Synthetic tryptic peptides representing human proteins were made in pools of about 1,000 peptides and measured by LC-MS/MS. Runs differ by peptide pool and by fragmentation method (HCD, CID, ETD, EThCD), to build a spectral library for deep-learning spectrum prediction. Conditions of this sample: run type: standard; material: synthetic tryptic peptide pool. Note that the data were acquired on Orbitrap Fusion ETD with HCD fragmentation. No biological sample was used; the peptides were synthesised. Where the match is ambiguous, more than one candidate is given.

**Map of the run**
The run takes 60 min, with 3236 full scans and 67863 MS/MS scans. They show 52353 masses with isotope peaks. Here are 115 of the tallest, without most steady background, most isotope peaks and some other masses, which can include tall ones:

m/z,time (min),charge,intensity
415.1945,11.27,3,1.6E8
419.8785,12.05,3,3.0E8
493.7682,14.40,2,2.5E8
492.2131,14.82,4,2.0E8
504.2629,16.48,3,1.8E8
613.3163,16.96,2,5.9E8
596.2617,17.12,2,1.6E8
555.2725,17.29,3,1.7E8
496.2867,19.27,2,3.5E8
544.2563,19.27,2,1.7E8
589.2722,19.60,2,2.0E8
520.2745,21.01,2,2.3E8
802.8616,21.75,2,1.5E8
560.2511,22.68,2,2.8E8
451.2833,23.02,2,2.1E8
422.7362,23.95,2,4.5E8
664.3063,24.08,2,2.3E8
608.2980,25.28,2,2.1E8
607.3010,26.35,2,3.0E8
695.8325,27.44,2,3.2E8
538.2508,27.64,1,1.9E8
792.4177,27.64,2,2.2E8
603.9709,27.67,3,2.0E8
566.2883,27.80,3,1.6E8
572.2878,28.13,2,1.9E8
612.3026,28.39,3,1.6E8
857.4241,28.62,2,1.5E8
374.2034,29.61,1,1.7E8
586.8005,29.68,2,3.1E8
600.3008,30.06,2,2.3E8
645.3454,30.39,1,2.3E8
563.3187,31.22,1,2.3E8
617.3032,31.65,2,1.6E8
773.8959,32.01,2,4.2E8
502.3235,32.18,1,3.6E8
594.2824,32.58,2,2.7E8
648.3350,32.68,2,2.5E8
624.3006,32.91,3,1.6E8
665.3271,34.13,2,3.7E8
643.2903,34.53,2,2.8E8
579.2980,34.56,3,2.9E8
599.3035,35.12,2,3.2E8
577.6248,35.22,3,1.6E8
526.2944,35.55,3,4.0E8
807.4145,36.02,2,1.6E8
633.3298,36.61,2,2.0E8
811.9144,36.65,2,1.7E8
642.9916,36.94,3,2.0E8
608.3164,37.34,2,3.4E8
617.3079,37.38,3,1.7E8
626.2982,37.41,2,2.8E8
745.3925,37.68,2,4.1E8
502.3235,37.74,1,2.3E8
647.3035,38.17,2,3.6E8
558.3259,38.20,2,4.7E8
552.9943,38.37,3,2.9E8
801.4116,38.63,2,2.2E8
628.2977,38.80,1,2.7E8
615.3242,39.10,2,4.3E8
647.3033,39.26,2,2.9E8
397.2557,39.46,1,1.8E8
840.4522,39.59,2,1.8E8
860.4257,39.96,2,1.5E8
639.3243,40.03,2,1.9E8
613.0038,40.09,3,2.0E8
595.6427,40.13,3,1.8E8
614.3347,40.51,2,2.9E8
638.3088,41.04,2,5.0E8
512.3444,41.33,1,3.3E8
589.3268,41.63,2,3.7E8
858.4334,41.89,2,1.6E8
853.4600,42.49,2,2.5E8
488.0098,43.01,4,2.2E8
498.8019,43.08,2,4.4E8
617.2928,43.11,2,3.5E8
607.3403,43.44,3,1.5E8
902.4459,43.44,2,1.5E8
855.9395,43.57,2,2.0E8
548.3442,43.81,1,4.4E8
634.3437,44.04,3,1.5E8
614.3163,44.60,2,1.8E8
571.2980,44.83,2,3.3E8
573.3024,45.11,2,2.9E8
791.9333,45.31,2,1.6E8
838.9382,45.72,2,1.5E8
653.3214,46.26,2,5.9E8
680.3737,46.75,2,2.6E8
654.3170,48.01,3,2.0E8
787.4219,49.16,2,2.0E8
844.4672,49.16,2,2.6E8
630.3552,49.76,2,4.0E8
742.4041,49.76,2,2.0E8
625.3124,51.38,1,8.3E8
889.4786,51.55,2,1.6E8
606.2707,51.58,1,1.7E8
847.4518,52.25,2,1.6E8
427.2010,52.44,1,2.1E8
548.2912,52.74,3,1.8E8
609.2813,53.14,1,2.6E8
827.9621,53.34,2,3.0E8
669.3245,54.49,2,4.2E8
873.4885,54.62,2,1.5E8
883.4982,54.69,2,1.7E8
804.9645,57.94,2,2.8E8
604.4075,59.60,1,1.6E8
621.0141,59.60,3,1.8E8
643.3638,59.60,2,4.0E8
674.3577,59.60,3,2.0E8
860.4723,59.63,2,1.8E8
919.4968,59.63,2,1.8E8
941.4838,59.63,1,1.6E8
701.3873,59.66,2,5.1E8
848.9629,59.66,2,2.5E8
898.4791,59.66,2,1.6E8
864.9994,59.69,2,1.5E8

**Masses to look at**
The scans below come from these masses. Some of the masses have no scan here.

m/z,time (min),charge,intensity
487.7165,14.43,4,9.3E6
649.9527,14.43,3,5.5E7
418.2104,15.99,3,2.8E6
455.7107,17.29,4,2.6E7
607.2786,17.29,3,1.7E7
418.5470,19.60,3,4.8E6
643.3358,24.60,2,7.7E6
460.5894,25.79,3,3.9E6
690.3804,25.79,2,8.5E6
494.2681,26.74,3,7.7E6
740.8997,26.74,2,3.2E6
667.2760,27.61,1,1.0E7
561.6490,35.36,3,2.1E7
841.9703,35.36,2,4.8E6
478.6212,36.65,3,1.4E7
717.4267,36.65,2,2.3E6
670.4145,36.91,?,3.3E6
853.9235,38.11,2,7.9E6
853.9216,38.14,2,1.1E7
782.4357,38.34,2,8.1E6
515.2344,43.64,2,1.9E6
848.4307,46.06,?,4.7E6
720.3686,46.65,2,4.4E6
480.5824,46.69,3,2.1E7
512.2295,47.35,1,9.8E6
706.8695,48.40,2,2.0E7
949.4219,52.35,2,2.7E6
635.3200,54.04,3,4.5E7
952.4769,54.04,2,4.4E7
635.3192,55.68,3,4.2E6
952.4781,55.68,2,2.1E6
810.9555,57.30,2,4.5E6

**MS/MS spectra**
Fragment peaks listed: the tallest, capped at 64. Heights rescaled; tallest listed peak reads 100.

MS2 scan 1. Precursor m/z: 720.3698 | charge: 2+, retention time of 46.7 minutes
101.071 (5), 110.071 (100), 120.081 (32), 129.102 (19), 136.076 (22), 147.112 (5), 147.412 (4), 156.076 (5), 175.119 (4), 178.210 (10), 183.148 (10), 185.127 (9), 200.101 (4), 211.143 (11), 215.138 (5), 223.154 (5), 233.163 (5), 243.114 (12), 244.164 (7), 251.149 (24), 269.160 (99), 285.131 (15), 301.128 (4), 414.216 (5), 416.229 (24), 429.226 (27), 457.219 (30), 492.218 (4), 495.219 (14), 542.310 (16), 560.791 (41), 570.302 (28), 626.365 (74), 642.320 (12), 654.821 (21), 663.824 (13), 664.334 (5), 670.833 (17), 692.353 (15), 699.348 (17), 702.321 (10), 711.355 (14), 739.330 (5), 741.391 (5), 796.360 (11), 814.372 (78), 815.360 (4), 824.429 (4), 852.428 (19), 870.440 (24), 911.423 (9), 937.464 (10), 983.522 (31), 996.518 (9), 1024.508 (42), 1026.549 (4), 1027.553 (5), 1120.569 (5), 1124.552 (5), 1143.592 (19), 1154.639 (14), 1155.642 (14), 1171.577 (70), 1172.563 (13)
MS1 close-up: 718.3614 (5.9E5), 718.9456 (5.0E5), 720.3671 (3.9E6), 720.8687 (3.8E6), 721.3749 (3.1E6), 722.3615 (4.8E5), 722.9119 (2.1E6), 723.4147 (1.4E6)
Peptide: VGYHLEDPLFHL 99%
Ion assignments: 110.071: Imm-H | 120.081: Imm-F | 129.102: a2 | 136.076: Imm-Y | 183.148: int PL-CO | 211.143: int PL | 251.149: y2-H2O | 269.160: y2 | 285.131: int FH | 301.128: int YH | 414.216: int YHL | 416.229: y3 | 429.226: a4 | 457.219: b4 | 495.219: int HLED | 542.310: a5 | 560.791: y9²⁺ | 570.302: b5 | 626.365: y5 | 642.320: y10²⁺ | 654.821: b11²⁺ | 670.833: y11²⁺ | 699.348: b6 | 741.391: y6 | 796.360: b7-H2O | 814.372: b7 | 852.428: y7-H2O | 870.440: y7 | 911.423: b8 | 983.522: y8 | 996.518: a9 | 1024.508: b9 | 1120.569: y9 | 1143.592: a10 | 1171.577: b10 | 1172.563: b10 13C

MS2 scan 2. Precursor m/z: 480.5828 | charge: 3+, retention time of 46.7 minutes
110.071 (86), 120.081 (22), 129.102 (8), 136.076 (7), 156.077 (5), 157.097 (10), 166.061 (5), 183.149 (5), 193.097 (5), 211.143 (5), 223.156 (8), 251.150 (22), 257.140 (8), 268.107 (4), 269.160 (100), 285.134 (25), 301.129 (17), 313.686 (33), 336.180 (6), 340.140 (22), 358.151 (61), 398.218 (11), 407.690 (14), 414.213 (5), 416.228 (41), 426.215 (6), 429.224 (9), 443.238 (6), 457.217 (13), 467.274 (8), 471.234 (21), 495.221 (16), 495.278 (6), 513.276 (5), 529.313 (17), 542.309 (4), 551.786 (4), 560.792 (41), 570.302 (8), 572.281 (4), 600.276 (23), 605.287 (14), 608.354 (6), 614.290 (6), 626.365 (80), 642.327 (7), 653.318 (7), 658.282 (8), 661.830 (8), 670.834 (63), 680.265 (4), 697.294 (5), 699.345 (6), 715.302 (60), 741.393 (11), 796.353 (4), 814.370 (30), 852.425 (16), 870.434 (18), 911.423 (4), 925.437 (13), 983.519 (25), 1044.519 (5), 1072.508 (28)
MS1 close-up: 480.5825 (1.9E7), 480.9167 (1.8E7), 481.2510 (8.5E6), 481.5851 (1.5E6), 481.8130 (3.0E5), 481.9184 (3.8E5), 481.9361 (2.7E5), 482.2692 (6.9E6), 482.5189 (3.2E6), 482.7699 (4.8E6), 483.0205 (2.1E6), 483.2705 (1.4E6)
Same neutral mass as scan 1, in a different charge state and at about the same time. Shared peaks include scan 1's y3, y5, y6, y7, y8, y9²⁺, y10²⁺ and y11²⁺.
Peptide: VGYHLEDPLFHL 99%
Ion assignments: 110.071: Imm-H | 120.081: Imm-F | 129.102: a2 | 136.076: Imm-Y | 157.097: b2 | 183.149: int PL-CO | 211.143: int PL | 251.150: y2-H2O | 257.140: int FH-CO | 269.160: y2 | 285.134: int FH | 301.129: int YH | 313.686: y5²⁺ | 358.151: int GYH | 398.218: y3-H2O | 407.690: b7²⁺ | 414.213: int YHL | 416.228: y3 | 429.224: a4 | 457.217: b4 | 471.234: int GYHL | 495.221: int HLED | 495.278: int PLFH | 529.313: y4 | 542.309: a5 | 551.786: y9-H2O²⁺ | 560.792: y9²⁺ | 570.302: b5 | 626.365: y5 | 642.327: y10²⁺ | 661.830: y11-H2O²⁺ | 670.834: y11²⁺ | 699.345: b6 | 741.393: y6 | 796.353: b7-H2O | 814.370: b7 | 852.425: y7-H2O | 870.434: y7 | 911.423: b8 | 983.519: y8

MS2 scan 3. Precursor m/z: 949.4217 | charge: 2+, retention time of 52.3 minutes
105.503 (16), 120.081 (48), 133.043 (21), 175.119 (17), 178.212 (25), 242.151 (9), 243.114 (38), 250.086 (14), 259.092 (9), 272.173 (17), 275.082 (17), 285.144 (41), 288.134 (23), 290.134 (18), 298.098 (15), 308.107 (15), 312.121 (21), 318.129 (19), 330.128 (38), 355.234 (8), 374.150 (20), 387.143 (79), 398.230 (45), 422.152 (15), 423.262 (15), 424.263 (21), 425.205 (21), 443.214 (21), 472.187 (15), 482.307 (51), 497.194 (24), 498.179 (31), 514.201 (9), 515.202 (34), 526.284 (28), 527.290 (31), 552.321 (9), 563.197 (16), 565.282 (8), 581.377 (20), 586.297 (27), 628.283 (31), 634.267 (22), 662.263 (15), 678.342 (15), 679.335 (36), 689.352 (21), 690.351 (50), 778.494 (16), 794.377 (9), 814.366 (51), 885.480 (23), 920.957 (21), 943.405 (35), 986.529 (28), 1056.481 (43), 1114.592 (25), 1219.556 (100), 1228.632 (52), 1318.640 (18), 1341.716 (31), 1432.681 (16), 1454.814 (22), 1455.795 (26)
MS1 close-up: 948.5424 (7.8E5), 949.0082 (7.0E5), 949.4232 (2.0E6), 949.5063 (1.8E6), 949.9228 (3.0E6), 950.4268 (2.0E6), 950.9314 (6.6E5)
Peptide: ASFC[Carbamidomethyl]NVYLEWIQHC[Carbamidomethyl]A 99%
Ion assignments: 120.081: Imm-F | 133.043: Imm-C(cam) | 250.086: y2 | 288.134: b3-H2O | 374.150: int C[Carbamidomethyl]NV | 387.143: y3 | 422.152: int FC[Carbamidomethyl]N | 497.194: y4-H2O | 498.179: y4-NH3 | 515.202: y4 | 563.197: b5-NH3 | 565.282: int WIQH | 628.283: y5 | 662.263: b6-NH3 | 814.366: y6 | 943.405: y7 | 1056.481: y8 | 1219.556: y9 | 1318.640: y10 | 1432.681: y11

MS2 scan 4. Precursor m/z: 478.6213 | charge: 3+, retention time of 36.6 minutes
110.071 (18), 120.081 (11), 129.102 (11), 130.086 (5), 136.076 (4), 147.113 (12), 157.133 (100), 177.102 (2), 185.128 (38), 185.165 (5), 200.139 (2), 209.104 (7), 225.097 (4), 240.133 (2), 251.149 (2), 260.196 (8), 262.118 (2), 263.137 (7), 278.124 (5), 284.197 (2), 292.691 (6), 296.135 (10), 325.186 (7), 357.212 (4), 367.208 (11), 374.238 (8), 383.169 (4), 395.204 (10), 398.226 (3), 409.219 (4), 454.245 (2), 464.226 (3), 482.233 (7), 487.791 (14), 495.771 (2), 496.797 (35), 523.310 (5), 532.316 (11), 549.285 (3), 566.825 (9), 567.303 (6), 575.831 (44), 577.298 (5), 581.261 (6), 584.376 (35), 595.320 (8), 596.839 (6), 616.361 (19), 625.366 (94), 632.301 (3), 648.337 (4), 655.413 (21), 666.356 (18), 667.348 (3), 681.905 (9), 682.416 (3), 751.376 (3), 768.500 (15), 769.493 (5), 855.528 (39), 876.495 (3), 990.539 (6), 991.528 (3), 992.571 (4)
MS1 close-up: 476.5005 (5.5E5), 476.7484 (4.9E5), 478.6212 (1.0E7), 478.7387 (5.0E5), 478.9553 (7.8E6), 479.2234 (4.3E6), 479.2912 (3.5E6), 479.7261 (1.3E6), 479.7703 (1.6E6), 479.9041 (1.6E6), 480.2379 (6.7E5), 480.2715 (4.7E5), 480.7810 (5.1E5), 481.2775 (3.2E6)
Peptide: ALVSAHSLAPLNLK 99%
Ion assignments: 110.071: Imm-H | 129.102: y1-H2O | 130.086: y1-NH3 | 147.113: y1 | 157.133: a2 | 185.128: b2 | 209.104: int AH | 225.097: int HS | 260.196: y2 | 278.124: int SAH-H2O | 284.197: b3 | 292.691: y5²⁺ | 296.135: int SAH | 325.186: int PLN | 357.212: y3-NH3 | 374.238: y3 | 383.169: int SAHS | 395.204: int VSAH | 409.219: int AHSL | 487.791: y9-H2O²⁺ | 496.797: y9²⁺ | 523.310: y10-H2O²⁺ | 532.316: y10²⁺ | 566.825: y11-H2O²⁺ | 575.831: y11²⁺ | 584.376: y5 | 616.361: y12-H2O²⁺ | 625.366: y12²⁺ | 655.413: y6 | 666.356: b7 | 667.348: b7 13C | 681.905: y13²⁺ | 682.416: y13²⁺ 13C | 768.500: y7 | 769.493: y7 13C | 855.528: y8

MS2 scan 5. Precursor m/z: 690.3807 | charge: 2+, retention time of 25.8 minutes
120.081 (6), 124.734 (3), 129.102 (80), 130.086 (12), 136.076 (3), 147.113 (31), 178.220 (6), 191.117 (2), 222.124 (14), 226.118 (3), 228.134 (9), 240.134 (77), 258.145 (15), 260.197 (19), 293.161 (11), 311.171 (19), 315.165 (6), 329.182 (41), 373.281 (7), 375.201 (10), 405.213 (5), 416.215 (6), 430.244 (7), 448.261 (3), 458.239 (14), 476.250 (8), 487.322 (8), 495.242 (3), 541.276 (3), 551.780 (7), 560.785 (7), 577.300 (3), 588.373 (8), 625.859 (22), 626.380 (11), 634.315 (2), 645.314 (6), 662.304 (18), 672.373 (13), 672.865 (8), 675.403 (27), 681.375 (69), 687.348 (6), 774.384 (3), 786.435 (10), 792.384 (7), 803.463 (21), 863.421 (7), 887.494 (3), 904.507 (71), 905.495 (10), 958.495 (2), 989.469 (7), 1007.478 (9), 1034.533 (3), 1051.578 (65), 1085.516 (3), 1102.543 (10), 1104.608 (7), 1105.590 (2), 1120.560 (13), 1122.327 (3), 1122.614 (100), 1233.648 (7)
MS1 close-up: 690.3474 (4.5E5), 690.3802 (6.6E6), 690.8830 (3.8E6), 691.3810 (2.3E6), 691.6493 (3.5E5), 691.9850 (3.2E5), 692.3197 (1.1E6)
Peptide: EKAFTQSTNLIK 99%
Ion assignments: 120.081: Imm-F | 129.102: y1-H2O | 130.086: y1-NH3 | 147.113: y1 | 228.134: int NL | 240.134: b2-H2O | 258.145: b2 | 260.197: y2 | 311.171: b3-H2O | 329.182: b3 | 373.281: y3 | 416.215: int STNL | 448.261: a4 | 458.239: b4-H2O | 476.250: b4 | 487.322: y4 | 495.242: b9-H2O²⁺ | 551.780: b10-H2O²⁺ | 560.785: b10²⁺ | 577.300: b5 | 588.373: y5 | 625.859: y11²⁺ | 675.403: y6 | 681.375: p-H2O²⁺ | 687.348: b6-H2O | 774.384: b7-H2O | 786.435: y7-NH3 | 792.384: b7 | 803.463: y7 | 904.507: y8 | 905.495: y8 13C | 989.469: b9-H2O | 1007.478: b9 | 1051.578: y9 | 1102.543: b10-H2O | 1104.608: y10-H2O | 1105.590: y10-NH3 | 1120.560: b10 | 1122.614: y10 | 1233.648: b11

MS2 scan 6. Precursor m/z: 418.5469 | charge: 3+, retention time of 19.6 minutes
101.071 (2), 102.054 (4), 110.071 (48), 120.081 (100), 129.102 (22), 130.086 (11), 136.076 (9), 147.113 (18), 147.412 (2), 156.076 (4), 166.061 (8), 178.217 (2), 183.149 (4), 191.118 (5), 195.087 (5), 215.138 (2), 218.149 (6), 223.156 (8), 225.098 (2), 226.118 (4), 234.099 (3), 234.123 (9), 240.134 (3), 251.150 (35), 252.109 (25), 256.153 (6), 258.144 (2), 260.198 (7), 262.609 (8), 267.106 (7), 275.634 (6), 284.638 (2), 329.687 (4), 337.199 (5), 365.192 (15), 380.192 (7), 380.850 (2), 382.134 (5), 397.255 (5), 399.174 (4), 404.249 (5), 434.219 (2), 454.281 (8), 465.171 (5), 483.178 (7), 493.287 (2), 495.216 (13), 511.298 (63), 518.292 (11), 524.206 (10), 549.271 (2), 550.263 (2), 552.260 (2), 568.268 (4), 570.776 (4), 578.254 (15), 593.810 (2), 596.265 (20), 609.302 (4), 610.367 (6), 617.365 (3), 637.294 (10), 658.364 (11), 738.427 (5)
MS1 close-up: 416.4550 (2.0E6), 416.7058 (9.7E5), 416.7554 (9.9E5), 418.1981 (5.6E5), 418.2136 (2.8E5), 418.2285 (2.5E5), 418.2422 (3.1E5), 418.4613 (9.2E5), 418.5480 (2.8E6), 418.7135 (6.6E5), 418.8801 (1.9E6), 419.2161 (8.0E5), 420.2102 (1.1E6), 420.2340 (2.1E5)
Peptide: LHEDTFGGHLK 99%
Ion assignments: 102.054: Imm-E | 110.071: Imm-H | 120.081: Imm-F | 129.102: y1-H2O | 130.086: y1-NH3 | 147.113: y1 | 195.087: int GH | 223.156: a2 | 251.150: b2 | 252.109: int GGH | 256.153: y5²⁺ | 260.198: y2 | 267.106: int HE | 329.687: y6²⁺ | 365.192: int GGHL | 380.192: b3 | 380.850: y10³⁺ | 382.134: int HED | 397.255: y3 | 399.174: int FGGH | 454.281: y4 | 483.178: int HEDT | 495.216: b4 | 511.298: y5 | 568.268: a5 | 570.776: y10²⁺ | 578.254: b5-H2O | 596.265: b5 | 658.364: y6

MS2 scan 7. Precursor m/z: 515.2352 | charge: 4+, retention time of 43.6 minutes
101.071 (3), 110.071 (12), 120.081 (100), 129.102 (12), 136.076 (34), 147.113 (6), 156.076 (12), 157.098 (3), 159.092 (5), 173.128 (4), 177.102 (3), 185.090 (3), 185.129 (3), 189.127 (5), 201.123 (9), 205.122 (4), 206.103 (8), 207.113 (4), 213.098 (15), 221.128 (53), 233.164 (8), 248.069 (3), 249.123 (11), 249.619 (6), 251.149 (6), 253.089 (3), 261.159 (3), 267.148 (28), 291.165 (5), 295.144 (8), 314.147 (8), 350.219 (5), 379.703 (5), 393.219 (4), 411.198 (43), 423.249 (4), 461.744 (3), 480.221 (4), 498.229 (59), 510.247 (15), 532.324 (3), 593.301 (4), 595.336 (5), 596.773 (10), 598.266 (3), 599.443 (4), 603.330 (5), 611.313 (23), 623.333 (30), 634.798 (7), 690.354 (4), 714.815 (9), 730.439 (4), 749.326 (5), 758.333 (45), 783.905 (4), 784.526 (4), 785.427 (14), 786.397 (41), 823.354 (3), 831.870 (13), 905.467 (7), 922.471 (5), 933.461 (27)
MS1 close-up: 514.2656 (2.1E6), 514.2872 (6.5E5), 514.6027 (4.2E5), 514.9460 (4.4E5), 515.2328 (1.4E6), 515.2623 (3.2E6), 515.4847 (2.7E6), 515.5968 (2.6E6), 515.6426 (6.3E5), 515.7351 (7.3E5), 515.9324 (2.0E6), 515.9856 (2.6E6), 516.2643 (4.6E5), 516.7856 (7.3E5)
Peptide: TFFFSC[Carbamidomethyl]WC[Carbamidomethyl]HPLFHGSK 95%
Ion assignments: 110.071: Imm-H | 120.081: Imm-F | 129.102: y1-H2O | 147.113: y1 | 159.092: Imm-W | 206.103: y4-NH3²⁺ | 221.128: a2 | 233.164: int LF-CO | 248.069: int SC[Carbamidomethyl] | 249.123: b2 | 261.159: int LF | 267.148: int FF-CO | 291.165: y3 | 295.144: int FF | 393.219: y7²⁺ | 411.198: y4-NH3 | 461.744: y8²⁺ | 634.798: y10²⁺ | 714.815: y11²⁺ | 749.326: y12-H2O²⁺ | 758.333: y12²⁺ | 785.427: y7 | 823.354: y13-NH3²⁺ | 831.870: y13²⁺ | 905.467: y8-NH3 | 922.471: y8

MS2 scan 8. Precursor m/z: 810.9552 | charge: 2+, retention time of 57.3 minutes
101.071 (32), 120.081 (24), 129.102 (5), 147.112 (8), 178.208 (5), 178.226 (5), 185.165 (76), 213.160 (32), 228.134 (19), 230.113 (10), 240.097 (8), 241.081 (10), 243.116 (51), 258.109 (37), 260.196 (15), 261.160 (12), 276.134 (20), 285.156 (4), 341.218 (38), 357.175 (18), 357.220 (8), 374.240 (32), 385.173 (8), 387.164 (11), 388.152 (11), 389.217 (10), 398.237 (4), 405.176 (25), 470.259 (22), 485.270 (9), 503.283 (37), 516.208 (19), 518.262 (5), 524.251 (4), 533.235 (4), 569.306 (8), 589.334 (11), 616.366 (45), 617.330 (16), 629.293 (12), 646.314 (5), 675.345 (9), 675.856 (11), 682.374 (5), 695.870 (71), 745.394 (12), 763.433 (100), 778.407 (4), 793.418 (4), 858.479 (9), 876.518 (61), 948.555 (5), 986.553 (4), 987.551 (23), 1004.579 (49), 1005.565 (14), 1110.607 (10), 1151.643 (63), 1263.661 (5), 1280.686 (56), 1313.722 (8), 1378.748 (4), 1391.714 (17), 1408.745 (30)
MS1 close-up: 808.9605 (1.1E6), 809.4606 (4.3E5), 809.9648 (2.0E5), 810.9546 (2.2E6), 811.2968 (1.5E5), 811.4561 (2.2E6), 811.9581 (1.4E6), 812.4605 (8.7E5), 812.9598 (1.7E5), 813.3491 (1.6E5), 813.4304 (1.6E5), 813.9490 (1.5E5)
Peptide: LVQEFQIFLENLK 99%
Ion assignments: 101.071: Imm-Q | 120.081: Imm-F | 129.102: y1-H2O | 147.112: y1 | 185.165: a2 | 213.160: b2 | 228.134: int VQ | 230.113: int QE-CO | 240.097: int QE-H2O | 258.109: int QE | 260.196: y2 | 261.160: int IF | 276.134: int FQ | 341.218: b3 | 357.175: int VQE | 374.240: y3 | 387.164: int QEF-H2O | 389.217: int FQI | 405.176: int QEF | 470.259: b4 | 485.270: y4-H2O | 503.283: y4 | 518.262: int EFQI | 533.235: int QEFQ | 589.334: a5 | 616.366: y5 | 617.330: b5 | 695.870: y11-H2O²⁺ | 745.394: b6 | 763.433: y6 | 858.479: b7 | 876.518: y7 | 1004.579: y8 | 1151.643: y9 | 1263.661: y10-NH3 | 1280.686: y10 | 1391.714: y11-NH3 | 1408.745: y11

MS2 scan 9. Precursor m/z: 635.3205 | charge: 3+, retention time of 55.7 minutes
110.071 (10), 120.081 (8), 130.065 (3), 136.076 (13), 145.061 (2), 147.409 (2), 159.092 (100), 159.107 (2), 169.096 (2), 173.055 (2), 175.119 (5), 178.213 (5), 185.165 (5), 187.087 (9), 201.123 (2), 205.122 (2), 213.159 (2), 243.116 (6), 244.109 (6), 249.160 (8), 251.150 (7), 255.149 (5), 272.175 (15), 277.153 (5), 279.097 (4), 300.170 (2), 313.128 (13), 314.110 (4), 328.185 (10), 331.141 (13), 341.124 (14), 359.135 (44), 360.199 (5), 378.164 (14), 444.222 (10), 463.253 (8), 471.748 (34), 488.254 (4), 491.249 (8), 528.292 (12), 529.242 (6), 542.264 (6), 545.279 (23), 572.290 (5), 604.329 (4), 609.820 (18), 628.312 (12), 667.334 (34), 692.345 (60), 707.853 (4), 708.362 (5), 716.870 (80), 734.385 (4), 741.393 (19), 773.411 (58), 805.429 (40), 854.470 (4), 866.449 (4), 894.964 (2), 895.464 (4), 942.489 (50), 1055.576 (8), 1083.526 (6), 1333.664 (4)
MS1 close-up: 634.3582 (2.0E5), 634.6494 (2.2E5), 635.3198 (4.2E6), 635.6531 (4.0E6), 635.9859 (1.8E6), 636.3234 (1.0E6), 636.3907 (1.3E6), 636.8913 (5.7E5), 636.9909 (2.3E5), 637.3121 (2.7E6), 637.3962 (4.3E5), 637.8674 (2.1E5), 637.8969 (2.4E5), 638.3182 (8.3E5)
Peptide: DGWIVDYIHIFGQGQR 99%
Ion assignments: 110.071: Imm-H | 120.081: Imm-F | 136.076: Imm-Y | 145.061: a2 | 159.092: Imm-W | 173.055: b2 | 175.119: y1 | 185.165: int IV-CO | 213.159: int IV | 244.109: int GW | 249.160: int YI-CO | 251.150: int IH | 272.175: int WI-CO | 277.153: int YI | 279.097: int DY | 300.170: int WI | 328.185: int IVD | 331.141: a3 | 341.124: b3-H2O | 359.135: b3 | 360.199: y3 | 378.164: int VDY | 471.748: y8²⁺ | 488.254: y4 | 491.249: int IVDY | 528.292: y9²⁺ | 529.242: int DYIH | 545.279: y5 | 609.820: y10²⁺ | 667.334: y11²⁺ | 692.345: y6 | 708.362: y12-NH3²⁺ | 716.870: y12²⁺ | 773.411: y13²⁺ | 805.429: y7 | 866.449: y14²⁺ | 894.964: y15²⁺ | 895.464: y15²⁺ 13C | 942.489: y8 | 1055.576: y9 | 1333.664: y11

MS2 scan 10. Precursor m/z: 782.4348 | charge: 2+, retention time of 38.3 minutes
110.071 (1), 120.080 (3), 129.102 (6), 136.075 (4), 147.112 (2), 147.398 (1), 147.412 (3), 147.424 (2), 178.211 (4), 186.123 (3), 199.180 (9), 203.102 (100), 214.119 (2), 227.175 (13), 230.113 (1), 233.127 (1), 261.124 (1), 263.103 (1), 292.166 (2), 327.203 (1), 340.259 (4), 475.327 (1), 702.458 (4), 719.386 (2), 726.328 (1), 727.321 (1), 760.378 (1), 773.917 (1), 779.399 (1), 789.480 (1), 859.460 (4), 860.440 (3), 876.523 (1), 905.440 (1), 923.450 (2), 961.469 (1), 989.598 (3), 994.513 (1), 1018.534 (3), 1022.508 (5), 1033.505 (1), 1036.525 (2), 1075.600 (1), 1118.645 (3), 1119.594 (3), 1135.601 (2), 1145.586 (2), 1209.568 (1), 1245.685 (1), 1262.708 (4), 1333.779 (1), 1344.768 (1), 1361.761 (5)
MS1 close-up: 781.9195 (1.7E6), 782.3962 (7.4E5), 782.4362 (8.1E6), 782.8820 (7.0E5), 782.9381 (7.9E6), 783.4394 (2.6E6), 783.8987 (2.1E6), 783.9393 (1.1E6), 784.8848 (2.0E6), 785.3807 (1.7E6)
Peptide: LLIYKASSLESGVPS 99%
Ion assignments: 136.075: Imm-Y | 199.180: a2 | 203.102: y2 | 227.175: b2 | 292.166: int YK | 340.259: b3 | 702.458: b6 | 773.917: p-NH3²⁺ | 789.480: b7 | 876.523: b8 | 989.598: b9 | 1118.645: b10 | 1245.685: b12-NH3 | 1262.708: b12 | 1333.779: a13 | 1344.768: b13-NH3 | 1361.761: b13

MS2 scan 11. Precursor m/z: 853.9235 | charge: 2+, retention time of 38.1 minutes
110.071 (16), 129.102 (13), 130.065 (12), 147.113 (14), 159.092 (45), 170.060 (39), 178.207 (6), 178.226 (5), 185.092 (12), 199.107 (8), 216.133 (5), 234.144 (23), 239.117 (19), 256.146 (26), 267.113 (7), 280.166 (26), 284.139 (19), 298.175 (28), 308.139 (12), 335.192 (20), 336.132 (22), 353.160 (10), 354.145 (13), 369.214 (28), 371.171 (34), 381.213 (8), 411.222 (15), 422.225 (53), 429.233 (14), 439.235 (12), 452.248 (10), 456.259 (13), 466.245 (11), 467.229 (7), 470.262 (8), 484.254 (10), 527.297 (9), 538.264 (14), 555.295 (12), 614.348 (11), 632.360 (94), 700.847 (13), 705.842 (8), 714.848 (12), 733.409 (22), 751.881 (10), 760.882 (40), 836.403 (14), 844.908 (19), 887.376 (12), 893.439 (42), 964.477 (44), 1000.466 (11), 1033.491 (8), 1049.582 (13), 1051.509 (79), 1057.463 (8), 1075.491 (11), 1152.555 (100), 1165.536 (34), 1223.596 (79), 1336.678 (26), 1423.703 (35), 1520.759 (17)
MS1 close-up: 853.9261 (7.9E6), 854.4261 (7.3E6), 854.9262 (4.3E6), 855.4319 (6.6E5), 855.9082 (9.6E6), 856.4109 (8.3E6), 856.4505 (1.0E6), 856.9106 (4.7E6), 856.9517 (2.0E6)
Peptide: WPSLATSAC[Carbamidomethyl]TPISTSK 99%
Ion assignments: 129.102: y1-H2O | 147.113: y1 | 159.092: Imm-W | 185.092: int PS | 199.107: int TP | 216.133: y2-H2O | 234.144: y2 | 256.146: a2 | 280.166: int PSL-H2O | 284.139: b2 | 298.175: int PSL | 335.192: y3 | 353.160: b3-H2O | 369.214: int PSLA | 371.171: b3 | 422.225: y4 | 456.259: a4 | 466.245: b4-H2O | 470.262: int PSLAT | 484.254: b4 | 527.297: a5 | 555.295: b5 | 614.348: y6-H2O | 632.360: y6 | 733.409: y7 | 751.881: y15-H2O²⁺ | 760.882: y15²⁺ | 893.439: y8 | 964.477: y9 | 1033.491: y10-H2O | 1051.509: y10 | 1075.491: b10 | 1152.555: y11 | 1223.596: y12 | 1336.678: y13 | 1423.703: y14 | 1520.759: y15

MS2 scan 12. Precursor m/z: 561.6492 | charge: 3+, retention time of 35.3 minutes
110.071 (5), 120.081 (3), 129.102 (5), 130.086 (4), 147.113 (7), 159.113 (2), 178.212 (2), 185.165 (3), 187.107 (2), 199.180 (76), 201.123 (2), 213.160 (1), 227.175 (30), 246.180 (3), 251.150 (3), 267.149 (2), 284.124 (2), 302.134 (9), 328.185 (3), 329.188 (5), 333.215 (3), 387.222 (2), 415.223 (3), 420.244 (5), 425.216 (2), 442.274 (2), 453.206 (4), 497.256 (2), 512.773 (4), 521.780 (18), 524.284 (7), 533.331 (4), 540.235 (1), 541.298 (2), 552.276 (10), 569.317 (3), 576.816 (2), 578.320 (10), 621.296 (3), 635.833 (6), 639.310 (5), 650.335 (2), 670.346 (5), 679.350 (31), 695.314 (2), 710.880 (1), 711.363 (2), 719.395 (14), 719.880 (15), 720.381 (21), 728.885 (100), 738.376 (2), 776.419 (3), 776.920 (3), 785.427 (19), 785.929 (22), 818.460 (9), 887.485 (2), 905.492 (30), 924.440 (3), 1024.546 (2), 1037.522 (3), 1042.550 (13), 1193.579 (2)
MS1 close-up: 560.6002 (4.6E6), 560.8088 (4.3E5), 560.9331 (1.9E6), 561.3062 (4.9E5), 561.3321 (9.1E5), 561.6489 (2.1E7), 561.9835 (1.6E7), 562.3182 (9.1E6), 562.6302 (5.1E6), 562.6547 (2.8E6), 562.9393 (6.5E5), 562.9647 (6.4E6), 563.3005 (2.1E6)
Peptide: IIVSDLHSVGEISSVK 99%
Ion assignments: 110.071: Imm-H | 129.102: y1-H2O | 130.086: y1-NH3 | 147.113: y1 | 159.113: int VS-CO | 185.165: int IV-CO | 187.107: int VS | 199.180: a2 | 201.123: int IS | 213.160: int IV | 227.175: b2 | 246.180: y2 | 251.150: int LH | 284.124: int VSD-H2O | 302.134: int VSD | 333.215: y3 | 387.222: int ISSV | 415.223: int IVSD | 420.244: y4 | 453.206: int SDLH | 512.773: y10-H2O²⁺ | 521.780: y10²⁺ | 533.331: y5 | 569.317: y11-H2O²⁺ | 578.320: y11²⁺ | 635.833: y12²⁺ | 670.346: y13-H2O²⁺ | 679.350: y13²⁺ | 719.395: y7 | 719.880: y14-H2O²⁺ | 720.381: y14-H2O²⁺ 13C | 728.885: y14²⁺ | 776.419: y15-H2O²⁺ | 776.920: y15-NH3²⁺ | 785.427: y15²⁺ | 785.929: y15²⁺ 13C | 818.460: y8 | 887.485: y9-H2O | 905.492: y9 | 1024.546: y10-H2O | 1042.550: y10

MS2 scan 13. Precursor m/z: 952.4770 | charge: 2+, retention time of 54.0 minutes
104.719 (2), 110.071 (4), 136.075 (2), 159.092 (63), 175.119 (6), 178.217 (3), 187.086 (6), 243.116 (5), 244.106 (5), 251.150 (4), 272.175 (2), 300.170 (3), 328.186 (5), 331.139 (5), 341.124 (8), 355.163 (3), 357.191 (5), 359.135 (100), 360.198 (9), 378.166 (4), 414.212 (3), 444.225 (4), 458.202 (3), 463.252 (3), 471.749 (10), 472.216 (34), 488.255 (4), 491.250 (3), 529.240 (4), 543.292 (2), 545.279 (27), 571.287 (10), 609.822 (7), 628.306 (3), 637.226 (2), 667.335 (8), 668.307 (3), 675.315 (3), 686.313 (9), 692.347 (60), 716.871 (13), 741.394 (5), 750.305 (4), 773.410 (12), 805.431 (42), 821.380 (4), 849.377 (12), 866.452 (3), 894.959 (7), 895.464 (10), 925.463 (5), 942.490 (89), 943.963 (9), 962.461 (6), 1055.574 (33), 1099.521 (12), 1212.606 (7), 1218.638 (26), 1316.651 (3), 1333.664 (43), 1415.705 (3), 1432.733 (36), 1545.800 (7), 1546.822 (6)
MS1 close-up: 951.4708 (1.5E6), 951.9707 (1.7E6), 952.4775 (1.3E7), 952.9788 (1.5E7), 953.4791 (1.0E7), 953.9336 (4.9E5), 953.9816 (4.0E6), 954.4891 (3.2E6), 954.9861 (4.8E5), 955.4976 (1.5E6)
Same neutral mass as scan 9, at another charge, but 2 min earlier. The peaks in common include scan 9's y9, y10²⁺, y11, y11²⁺, y12²⁺, y13²⁺, y14²⁺ and y15²⁺.
Peptide: DGWIVDYIHIFGQGQR 99%
Ion assignments: 110.071: Imm-H | 136.075: Imm-Y | 159.092: Imm-W | 175.119: y1 | 244.106: int GW | 251.150: int IH | 272.175: int WI-CO | 300.170: int WI | 328.186: int IVD | 331.139: a3 | 341.124: b3-H2O | 357.191: int GWI | 359.135: b3 | 360.198: y3 | 378.166: int VDY | 414.212: int YIH | 444.225: a4 | 471.749: y8²⁺ | 472.216: b4 | 488.255: y4 | 491.250: int IVDY | 529.240: int DYIH | 543.292: a5 | 545.279: y5 | 571.287: b5 | 609.822: y10²⁺ | 667.335: y11²⁺ | 668.307: b6-H2O | 675.315: y6-NH3 | 686.313: b6 | 692.347: y6 | 716.871: y12²⁺ | 773.410: y13²⁺ | 805.431: y7 | 821.380: a7 | 849.377: b7 | 866.452: y14²⁺ | 894.959: y15²⁺ | 895.464: y15²⁺ 13C | 925.463: y8-NH3 | 942.490: y8 | 943.963: p-NH3²⁺ | 962.461: b8 | 1055.574: y9 | 1099.521: b9 | 1212.606: b10 | 1218.638: y10 | 1333.664: y11 | 1415.705: y12-NH3 | 1432.733: y12

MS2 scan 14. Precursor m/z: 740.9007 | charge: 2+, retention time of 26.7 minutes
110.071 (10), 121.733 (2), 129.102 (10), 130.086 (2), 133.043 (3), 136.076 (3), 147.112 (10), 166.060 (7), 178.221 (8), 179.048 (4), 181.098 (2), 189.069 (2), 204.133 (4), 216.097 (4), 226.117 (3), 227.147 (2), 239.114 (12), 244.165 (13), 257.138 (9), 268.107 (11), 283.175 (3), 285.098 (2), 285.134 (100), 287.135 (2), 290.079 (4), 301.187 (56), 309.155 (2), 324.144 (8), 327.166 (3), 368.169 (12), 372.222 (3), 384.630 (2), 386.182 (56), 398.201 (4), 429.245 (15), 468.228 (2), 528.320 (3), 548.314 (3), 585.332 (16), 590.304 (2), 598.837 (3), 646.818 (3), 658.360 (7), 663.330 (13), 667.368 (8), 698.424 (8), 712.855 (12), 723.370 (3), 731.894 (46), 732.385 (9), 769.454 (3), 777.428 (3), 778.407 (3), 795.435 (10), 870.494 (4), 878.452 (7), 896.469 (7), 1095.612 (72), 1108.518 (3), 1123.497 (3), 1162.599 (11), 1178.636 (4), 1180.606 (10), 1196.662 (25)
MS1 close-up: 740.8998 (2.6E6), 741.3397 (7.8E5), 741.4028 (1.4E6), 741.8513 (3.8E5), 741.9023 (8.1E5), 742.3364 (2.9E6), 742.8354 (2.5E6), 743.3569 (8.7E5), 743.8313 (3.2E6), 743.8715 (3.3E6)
Peptide: HTFPQTAIGVGAPGK 99%
Ion assignments: 110.071: Imm-H | 129.102: y1-H2O | 130.086: y1-NH3 | 147.112: y1 | 204.133: y2 | 226.117: int PQ | 239.114: b2 | 283.175: y3-H2O | 301.187: y3 | 309.155: int PQT-H2O | 327.166: int PQT | 368.169: b3-H2O | 372.222: y4 | 386.182: b3 | 398.201: int PQTA | 429.245: y5 | 528.320: y6 | 548.314: y12²⁺ | 585.332: y7 | 698.424: y8 | 731.894: p-H2O²⁺ | 732.385: p-NH3²⁺ | 769.454: y9 | 870.494: y10 | 878.452: b8-H2O | 896.469: b8 | 1095.612: y12 | 1162.599: b12-H2O | 1180.606: b12

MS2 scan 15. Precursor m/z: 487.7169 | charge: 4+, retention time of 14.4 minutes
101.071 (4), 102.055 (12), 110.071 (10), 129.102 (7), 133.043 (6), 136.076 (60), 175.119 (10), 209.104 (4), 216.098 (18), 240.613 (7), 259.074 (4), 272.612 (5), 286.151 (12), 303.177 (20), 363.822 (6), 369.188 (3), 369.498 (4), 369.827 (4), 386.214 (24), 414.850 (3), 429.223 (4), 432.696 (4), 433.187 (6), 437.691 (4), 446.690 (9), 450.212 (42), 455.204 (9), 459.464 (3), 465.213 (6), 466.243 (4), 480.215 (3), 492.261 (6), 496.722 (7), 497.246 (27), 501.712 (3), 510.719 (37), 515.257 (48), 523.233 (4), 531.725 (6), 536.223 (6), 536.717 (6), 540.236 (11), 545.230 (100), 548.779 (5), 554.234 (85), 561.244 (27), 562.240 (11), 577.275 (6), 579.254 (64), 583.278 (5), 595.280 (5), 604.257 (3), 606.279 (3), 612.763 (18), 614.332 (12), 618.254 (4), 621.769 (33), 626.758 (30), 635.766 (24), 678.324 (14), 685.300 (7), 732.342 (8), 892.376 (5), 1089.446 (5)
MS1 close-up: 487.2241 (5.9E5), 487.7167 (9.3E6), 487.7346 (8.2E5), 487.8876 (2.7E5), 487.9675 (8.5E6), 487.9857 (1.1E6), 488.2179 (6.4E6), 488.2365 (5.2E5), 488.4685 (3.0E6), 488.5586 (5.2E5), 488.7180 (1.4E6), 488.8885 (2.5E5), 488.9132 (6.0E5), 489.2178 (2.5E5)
Peptide: TNIHEHC[Carbamidomethyl]QSYVEM[Oxidation]QR 99%
Ion assignments: 101.071: Imm-Q | 102.055: Imm-E | 110.071: Imm-H | 133.043: Imm-C(cam) | 136.076: Imm-Y | 175.119: y1 | 216.098: b2 | 286.151: y2-NH3 | 303.177: y2 | 369.827: b9³⁺ | 386.214: y3-CH4SO | 433.187: y3-NH3 | 446.690: b7²⁺ | 450.212: y3 | 466.243: b4 | 501.712: b8-H2O²⁺ | 510.719: b8²⁺ | 515.257: y4-CH4SO | 545.230: b9-H2O²⁺ | 554.234: b9²⁺ | 561.244: y4-H2O | 562.240: y4-H2O 13C | 577.275: b5-H2O | 579.254: y4 | 595.280: b5 | 614.332: y5-CH4SO | 626.758: b10-H2O²⁺ | 635.766: b10²⁺ | 678.324: y5 | 685.300: b11²⁺ | 732.342: b6 | 892.376: b7 | 1089.446: b9-H2O

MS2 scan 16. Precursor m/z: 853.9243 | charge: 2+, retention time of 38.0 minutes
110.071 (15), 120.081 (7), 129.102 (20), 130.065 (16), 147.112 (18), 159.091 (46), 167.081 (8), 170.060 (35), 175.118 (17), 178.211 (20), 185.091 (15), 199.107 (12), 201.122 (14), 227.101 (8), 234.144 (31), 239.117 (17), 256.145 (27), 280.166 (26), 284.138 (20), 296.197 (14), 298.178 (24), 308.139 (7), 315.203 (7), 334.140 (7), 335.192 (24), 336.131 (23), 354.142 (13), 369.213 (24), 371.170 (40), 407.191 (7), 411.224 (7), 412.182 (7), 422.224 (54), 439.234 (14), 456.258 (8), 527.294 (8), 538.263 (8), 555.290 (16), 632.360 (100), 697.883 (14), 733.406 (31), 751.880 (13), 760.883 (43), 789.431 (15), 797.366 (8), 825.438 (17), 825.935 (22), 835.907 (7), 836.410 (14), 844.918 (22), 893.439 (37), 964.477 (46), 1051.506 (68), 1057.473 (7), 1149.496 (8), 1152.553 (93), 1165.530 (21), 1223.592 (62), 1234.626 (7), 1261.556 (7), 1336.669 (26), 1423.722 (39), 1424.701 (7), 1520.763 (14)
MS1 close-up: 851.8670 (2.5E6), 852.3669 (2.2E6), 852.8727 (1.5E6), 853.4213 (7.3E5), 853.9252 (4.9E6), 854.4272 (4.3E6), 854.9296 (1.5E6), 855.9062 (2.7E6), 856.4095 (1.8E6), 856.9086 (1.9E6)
Same precursor as scan 11 and at about the same time. The peaks in common include that scan's y8, y9, y10, y11, y12, y13, y15 and y15²⁺.
Peptide: WPSLATSAC[Carbamidomethyl]TPISTSK 99%
Ion assignments: 129.102: y1-H2O | 147.112: y1 | 159.091: Imm-W | 167.081: int PS-H2O | 185.091: int PS | 199.107: int TP | 201.122: int SL | 234.144: y2 | 256.145: a2 | 280.166: int PSL-H2O | 284.138: b2 | 298.178: int PSL | 335.192: y3 | 369.213: int PSLA | 371.170: b3 | 422.224: y4 | 527.294: a5 | 555.290: b5 | 632.360: y6 | 733.406: y7 | 751.880: y15-H2O²⁺ | 760.883: y15²⁺ | 844.918: p-H2O²⁺ | 893.439: y8 | 964.477: y9 | 1051.506: y10 | 1057.473: b10-H2O | 1152.553: y11 | 1223.592: y12 | 1336.669: y13 | 1520.763: y15

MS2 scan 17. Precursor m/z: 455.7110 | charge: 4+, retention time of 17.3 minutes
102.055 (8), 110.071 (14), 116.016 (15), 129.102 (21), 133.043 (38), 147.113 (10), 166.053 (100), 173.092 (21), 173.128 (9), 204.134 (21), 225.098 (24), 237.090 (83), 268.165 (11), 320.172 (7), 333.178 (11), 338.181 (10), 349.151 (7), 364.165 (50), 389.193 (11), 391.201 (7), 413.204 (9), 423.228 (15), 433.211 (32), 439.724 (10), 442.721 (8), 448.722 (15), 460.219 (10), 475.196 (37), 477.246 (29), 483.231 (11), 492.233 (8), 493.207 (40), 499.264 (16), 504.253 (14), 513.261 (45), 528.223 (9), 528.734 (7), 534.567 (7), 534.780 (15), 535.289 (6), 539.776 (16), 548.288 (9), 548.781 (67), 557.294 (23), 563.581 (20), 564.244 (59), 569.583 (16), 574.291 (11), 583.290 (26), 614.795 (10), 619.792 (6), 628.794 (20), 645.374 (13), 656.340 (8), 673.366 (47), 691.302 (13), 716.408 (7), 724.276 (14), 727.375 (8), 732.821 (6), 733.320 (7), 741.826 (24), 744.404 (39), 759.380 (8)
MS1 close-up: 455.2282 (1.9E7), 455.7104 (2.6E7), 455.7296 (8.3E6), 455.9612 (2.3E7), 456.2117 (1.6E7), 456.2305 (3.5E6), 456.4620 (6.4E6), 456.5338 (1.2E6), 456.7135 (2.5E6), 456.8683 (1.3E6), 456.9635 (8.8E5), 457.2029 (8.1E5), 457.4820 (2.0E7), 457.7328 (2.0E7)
Peptide: LSHTGERPFAC[Carbamidomethyl]AEC[Carbamidomethyl]GK 99%
Ion assignments: 102.055: Imm-E | 110.071: Imm-H | 129.102: y1-H2O | 133.043: Imm-C(cam) | 147.113: y1 | 173.128: a2 | 204.134: y2 | 225.098: int SH | 320.172: b3-H2O | 338.181: b3 | 364.165: y3 | 391.201: b7²⁺ | 439.724: b8²⁺ | 475.196: y4-H2O | 493.207: y4 | 504.253: b9-H2O²⁺ | 513.261: b9²⁺ | 539.776: b10-H2O²⁺ | 548.781: b10²⁺ | 564.244: y5 | 569.583: y15³⁺ | 619.792: b11-H2O²⁺ | 628.794: b11²⁺ | 691.302: y12²⁺ | 724.276: y6 | 732.821: y13-H2O²⁺ | 733.320: y13-NH3²⁺ | 741.826: y13²⁺

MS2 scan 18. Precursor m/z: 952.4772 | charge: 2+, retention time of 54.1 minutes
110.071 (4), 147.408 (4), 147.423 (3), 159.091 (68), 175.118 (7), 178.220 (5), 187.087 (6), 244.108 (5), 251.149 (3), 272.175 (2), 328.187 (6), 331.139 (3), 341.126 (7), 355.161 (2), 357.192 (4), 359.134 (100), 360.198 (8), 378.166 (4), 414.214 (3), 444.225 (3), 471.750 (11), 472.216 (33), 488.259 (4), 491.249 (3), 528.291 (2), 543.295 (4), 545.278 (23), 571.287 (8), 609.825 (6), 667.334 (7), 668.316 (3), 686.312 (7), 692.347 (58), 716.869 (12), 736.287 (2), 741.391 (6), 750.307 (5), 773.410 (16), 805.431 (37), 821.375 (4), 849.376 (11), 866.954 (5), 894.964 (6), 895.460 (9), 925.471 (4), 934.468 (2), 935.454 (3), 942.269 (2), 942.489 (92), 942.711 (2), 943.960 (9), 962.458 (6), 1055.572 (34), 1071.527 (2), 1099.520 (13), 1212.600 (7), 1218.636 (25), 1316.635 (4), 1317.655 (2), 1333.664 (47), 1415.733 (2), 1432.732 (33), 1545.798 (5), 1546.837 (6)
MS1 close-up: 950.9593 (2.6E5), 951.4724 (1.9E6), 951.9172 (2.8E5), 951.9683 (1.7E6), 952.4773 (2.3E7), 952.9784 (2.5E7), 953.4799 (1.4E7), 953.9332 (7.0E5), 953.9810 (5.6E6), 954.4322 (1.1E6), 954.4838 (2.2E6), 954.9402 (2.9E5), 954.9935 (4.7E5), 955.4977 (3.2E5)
Same neutral mass as scan 9, in a different charge state, but 2 min earlier. Recurring here: that scan's y9, y9²⁺, y10²⁺, y11, y11²⁺, y12²⁺, y13²⁺ and y15²⁺.
Peptide: DGWIVDYIHIFGQGQR 99%
Ion assignments: 110.071: Imm-H | 159.091: Imm-W | 175.118: y1 | 244.108: int GW | 251.149: int IH | 328.187: int IVD | 331.139: a3 | 341.126: b3-H2O | 357.192: int GWI | 359.134: b3 | 360.198: y3 | 378.166: int VDY | 414.214: int YIH | 444.225: a4 | 471.750: y8²⁺ | 472.216: b4 | 488.259: y4 | 491.249: int IVDY | 528.291: y9²⁺ | 543.295: a5 | 545.278: y5 | 571.287: b5 | 609.825: y10²⁺ | 667.334: y11²⁺ | 686.312: b6 | 692.347: y6 | 716.869: y12²⁺ | 773.410: y13²⁺ | 805.431: y7 | 821.375: a7 | 849.376: b7 | 894.964: y15²⁺ | 895.460: y15²⁺ 13C | 925.471: y8-NH3 | 934.468: a8 | 942.489: y8 | 943.960: p-NH3²⁺ | 962.458: b8 | 1055.572: y9 | 1071.527: a9 | 1099.520: b9 | 1212.600: b10 | 1218.636: y10 | 1316.635: y11-NH3 | 1317.655: y11-NH3 13C | 1333.664: y11 | 1432.732: y12

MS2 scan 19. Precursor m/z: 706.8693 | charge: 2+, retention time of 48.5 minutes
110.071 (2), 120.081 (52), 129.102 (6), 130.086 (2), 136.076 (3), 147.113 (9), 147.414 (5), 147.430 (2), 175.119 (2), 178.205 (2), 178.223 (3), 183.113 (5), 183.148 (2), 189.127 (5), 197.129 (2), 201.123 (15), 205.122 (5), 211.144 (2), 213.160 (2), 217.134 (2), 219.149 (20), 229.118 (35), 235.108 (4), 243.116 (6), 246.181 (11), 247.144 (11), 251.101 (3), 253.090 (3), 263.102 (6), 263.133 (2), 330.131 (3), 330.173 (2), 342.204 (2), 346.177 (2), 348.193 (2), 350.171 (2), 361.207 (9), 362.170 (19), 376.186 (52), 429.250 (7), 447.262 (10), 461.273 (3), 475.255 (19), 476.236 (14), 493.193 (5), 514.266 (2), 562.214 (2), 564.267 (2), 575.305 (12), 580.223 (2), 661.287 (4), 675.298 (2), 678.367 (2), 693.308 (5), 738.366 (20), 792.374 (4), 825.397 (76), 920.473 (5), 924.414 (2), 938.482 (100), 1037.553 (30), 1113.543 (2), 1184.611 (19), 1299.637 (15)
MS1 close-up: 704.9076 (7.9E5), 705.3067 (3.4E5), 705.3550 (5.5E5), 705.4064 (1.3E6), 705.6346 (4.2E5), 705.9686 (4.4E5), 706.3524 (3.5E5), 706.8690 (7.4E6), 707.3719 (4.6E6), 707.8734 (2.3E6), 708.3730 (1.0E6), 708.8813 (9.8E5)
Peptide: IDFVLSYVDDVK 99%
Ion assignments: 120.081: Imm-F | 129.102: y1-H2O | 130.086: y1-NH3 | 136.076: Imm-Y | 147.113: y1 | 201.123: a2 | 213.160: int VL | 219.149: int FV-CO | 229.118: b2 | 235.108: int DF-CO | 246.181: y2 | 247.144: int FV | 251.101: int SY | 263.102: int DF | 330.131: int VDD | 348.193: a3 | 350.171: int SYV | 361.207: y3 | 362.170: int DFV | 376.186: b3 | 447.262: a4 | 475.255: b4 | 476.236: y4 | 493.193: int YVDD | 575.305: y5 | 738.366: y6 | 825.397: y7 | 920.473: y8-H2O | 938.482: y8 | 1037.553: y9 | 1184.611: y10 | 1299.637: y11

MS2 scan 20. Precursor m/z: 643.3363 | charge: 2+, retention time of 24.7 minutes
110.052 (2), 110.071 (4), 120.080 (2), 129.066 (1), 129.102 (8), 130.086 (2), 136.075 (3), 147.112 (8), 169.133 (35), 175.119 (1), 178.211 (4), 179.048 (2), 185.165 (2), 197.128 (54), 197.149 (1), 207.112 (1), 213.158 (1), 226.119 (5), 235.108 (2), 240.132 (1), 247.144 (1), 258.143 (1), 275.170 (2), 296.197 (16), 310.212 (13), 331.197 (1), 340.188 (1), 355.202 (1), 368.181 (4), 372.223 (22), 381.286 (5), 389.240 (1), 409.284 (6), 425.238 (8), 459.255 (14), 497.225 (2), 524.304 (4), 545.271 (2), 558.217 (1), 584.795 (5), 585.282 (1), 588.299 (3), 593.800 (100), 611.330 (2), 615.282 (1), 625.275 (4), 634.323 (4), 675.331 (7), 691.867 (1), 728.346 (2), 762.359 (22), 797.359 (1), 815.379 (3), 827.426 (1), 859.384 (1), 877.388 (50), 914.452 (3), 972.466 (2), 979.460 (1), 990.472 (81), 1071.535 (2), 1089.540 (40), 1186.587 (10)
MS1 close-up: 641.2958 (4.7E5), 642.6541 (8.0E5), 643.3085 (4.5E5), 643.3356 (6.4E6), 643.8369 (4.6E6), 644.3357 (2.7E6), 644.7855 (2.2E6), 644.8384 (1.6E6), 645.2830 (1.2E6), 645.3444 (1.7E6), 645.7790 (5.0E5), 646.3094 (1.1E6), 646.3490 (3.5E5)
Peptide: VPVLDSSESPQK 99%
Ion assignments: 129.102: y1-H2O | 130.086: y1-NH3 | 147.112: y1 | 169.133: a2 | 185.165: int VL-CO | 197.128: b2 | 213.158: int VL | 226.119: int PQ | 258.143: y2-NH3 | 275.170: y2 | 296.197: b3 | 310.212: int PVL | 355.202: y3-NH3 | 372.223: y3 | 381.286: a4 | 409.284: b4 | 425.238: int PVLD | 459.255: y4 | 524.304: b5 | 545.271: y10²⁺ | 584.795: y11-H2O²⁺ | 585.282: y11-NH3²⁺ | 588.299: y5 | 593.800: y11²⁺ | 611.330: b6 | 634.323: p-H2O²⁺ | 675.331: y6 | 762.359: y7 | 859.384: y8-H2O | 877.388: y8 | 914.452: b9 | 972.466: y9-H2O | 990.472: y9 | 1071.535: y10-H2O | 1089.540: y10 | 1186.587: y11

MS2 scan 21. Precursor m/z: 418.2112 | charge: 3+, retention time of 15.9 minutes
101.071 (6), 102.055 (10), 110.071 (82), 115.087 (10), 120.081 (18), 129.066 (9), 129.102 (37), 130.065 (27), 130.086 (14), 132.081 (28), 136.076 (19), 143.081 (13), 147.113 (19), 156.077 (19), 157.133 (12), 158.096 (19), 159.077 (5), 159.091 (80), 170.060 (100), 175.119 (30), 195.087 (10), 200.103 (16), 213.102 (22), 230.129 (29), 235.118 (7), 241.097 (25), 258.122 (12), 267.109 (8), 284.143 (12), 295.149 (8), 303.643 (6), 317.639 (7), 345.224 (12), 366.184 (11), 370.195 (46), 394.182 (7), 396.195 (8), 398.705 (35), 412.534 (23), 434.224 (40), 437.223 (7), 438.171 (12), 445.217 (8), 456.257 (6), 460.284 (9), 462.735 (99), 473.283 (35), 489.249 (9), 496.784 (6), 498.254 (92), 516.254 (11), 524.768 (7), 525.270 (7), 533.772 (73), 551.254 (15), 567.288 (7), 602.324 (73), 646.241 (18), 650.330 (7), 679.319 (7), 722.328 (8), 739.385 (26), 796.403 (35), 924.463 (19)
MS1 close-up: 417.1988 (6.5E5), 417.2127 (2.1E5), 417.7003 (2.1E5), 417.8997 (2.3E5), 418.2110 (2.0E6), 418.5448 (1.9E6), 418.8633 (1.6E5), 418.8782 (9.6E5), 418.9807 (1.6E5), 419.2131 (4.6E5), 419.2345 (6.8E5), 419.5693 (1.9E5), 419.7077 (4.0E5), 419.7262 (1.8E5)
Peptide: WAAGAGHEQAVR 99%
Ion assignments: 101.071: Imm-Q | 102.055: Imm-E | 110.071: Imm-H | 115.087: int AA-CO | 129.066: int AG | 143.081: int AA | 159.091: Imm-W | 175.119: y1 | 195.087: int GH | 200.103: int QA | 230.129: a2 | 258.122: b2 | 267.109: int HE | 345.224: y3 | 370.195: y6²⁺ | 398.705: y7²⁺ | 412.534: p-NH3³⁺ | 434.224: y8²⁺ | 456.257: y4-NH3 | 462.735: y9²⁺ | 473.283: y4 | 489.249: y10-H2O²⁺ | 498.254: y10²⁺ | 524.768: y11-H2O²⁺ | 525.270: y11-H2O²⁺ 13C | 533.772: y11²⁺ | 602.324: y5 | 739.385: y6 | 796.403: y7 | 924.463: y9

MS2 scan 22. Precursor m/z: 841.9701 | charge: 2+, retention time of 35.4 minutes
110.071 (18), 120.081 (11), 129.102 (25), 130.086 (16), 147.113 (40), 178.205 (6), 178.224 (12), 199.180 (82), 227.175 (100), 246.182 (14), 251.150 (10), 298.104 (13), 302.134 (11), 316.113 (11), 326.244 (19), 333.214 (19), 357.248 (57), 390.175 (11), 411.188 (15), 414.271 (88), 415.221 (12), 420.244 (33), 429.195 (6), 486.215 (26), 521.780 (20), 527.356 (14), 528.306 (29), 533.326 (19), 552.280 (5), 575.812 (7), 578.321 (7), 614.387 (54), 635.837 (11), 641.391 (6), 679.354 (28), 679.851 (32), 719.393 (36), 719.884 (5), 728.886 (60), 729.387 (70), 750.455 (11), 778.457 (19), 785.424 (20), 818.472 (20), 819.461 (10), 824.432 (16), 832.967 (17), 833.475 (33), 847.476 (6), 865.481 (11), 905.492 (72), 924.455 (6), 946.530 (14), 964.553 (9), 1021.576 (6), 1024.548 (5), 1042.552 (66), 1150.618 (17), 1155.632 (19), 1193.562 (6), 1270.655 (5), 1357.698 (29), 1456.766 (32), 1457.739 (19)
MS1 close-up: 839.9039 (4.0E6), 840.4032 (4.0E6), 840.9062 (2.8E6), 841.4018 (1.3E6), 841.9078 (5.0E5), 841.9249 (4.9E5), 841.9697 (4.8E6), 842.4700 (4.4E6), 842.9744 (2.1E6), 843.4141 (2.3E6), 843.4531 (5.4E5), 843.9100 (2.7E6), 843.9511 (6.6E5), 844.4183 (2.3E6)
Same neutral mass as scan 12, in a different charge state and at about the same time. Recurring here: scan 12's y9, y10, y10²⁺, y11²⁺, y12²⁺, y13²⁺, y14²⁺ and y15²⁺.
Peptide: IIVSDLHSVGEISSVK 99%
Ion assignments: 110.071: Imm-H | 129.102: y1-H2O | 130.086: y1-NH3 | 147.113: y1 | 199.180: a2 | 227.175: b2 | 246.182: y2 | 251.150: int LH | 302.134: int VSD | 326.244: b3 | 333.214: y3 | 415.221: int IVSD | 420.244: y4 | 521.780: y10²⁺ | 528.306: b5 | 533.326: y5 | 575.812: b11²⁺ | 578.321: y11²⁺ | 635.837: y12²⁺ | 641.391: b6 | 679.354: y13²⁺ | 679.851: y13²⁺ 13C | 719.393: y7 | 719.884: y14-H2O²⁺ | 728.886: y14²⁺ | 729.387: y14²⁺ 13C | 750.455: a7 | 778.457: b7 | 785.424: y15²⁺ | 818.472: y8 | 832.967: p-H2O²⁺ | 833.475: p-NH3²⁺ | 847.476: b8-H2O | 865.481: b8 | 905.492: y9 | 946.530: b9-H2O | 964.553: b9 | 1021.576: b10 | 1024.548: y10-H2O | 1042.552: y10 | 1150.618: b11 | 1155.632: y11 | 1270.655: y12 | 1357.698: y13 | 1456.766: y14

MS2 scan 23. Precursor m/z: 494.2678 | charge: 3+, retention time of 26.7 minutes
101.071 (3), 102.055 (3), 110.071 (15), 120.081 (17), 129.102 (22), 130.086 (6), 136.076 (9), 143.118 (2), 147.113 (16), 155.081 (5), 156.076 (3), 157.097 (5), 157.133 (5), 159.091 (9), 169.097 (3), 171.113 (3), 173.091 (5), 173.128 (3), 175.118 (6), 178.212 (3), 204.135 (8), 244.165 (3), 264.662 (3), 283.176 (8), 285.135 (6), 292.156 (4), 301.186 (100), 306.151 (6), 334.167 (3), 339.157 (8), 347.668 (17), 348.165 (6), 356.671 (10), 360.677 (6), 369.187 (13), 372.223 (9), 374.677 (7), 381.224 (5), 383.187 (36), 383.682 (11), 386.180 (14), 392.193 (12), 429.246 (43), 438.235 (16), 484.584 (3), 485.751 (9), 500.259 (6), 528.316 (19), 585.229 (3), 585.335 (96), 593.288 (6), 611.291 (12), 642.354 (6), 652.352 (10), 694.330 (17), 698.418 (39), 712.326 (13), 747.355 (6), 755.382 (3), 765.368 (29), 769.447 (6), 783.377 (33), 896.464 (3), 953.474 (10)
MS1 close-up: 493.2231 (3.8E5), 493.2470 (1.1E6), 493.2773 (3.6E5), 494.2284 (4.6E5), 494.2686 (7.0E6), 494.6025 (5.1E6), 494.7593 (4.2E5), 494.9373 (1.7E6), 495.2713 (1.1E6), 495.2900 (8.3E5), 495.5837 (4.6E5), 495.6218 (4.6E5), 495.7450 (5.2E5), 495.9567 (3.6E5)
Same neutral mass as scan 14, in a different charge state and at about the same time. The peaks in common include that scan's y2, y3, y4, y5, y6, y7, y8 and y9.
Peptide: HTFPQTAIGVGAPGK 98%
Ion assignments: 101.071: Imm-Q | 110.071: Imm-H | 120.081: Imm-F | 129.102: y1-H2O | 130.086: y1-NH3 | 143.118: int IG-CO | 147.113: y1 | 155.081: int PG | 157.097: int GV | 169.097: int AP | 171.113: int IG | 173.091: int TA | 204.135: y2 | 264.662: y6²⁺ | 283.176: y3-H2O | 301.186: y3 | 306.151: b5²⁺ | 347.668: b6-H2O²⁺ | 348.165: b6-NH3²⁺ | 356.671: b6²⁺ | 372.223: y4 | 383.187: b7-H2O²⁺ | 383.682: b7-NH3²⁺ | 386.180: b3 | 392.193: b7²⁺ | 429.246: y5 | 528.316: y6 | 585.335: y7 | 593.288: b5-H2O | 611.291: b5 | 694.330: b6-H2O | 698.418: y8 | 755.382: a7 | 765.368: b7-H2O | 769.447: y9 | 783.377: b7 | 896.464: b8 | 953.474: b9

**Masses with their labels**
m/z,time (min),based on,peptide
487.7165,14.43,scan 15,TNIHEHC[Carbamidomethyl]QSYVEM[Oxidation]QR
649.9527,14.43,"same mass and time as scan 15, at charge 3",TNIHEHC[Carbamidomethyl]QSYVEM[Oxidation]QR
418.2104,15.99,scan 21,WAAGAGHEQAVR
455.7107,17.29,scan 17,LSHTGERPFAC[Carbamidomethyl]AEC[Carbamidomethyl]GK
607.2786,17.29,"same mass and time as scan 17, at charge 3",LSHTGERPFAC[Carbamidomethyl]AEC[Carbamidomethyl]GK
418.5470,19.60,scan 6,LHEDTFGGHLK
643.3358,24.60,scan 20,VPVLDSSESPQK
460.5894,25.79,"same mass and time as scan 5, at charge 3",EKAFTQSTNLIK
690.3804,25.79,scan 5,EKAFTQSTNLIK
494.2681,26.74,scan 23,HTFPQTAIGVGAPGK
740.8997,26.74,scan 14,HTFPQTAIGVGAPGK
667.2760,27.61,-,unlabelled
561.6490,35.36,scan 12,IIVSDLHSVGEISSVK
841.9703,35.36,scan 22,IIVSDLHSVGEISSVK
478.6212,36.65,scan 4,ALVSAHSLAPLNLK
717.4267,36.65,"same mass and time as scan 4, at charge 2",ALVSAHSLAPLNLK
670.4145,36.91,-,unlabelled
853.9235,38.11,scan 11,WPSLATSAC[Carbamidomethyl]TPISTSK
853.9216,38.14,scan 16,WPSLATSAC[Carbamidomethyl]TPISTSK
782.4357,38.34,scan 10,LLIYKASSLESGVPS
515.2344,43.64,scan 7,TFFFSC[Carbamidomethyl]WC[Carbamidomethyl]HPLFHGSK
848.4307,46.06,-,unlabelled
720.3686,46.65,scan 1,VGYHLEDPLFHL
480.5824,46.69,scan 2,VGYHLEDPLFHL
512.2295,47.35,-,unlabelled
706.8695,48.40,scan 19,IDFVLSYVDDVK
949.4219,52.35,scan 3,ASFC[Carbamidomethyl]NVYLEWIQHC[Carbamidomethyl]A
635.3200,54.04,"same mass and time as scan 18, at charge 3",DGWIVDYIHIFGQGQR
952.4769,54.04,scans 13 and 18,DGWIVDYIHIFGQGQR
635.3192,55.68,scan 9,DGWIVDYIHIFGQGQR
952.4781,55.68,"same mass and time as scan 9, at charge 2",DGWIVDYIHIFGQGQR
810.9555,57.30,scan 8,LVQEFQIFLENLK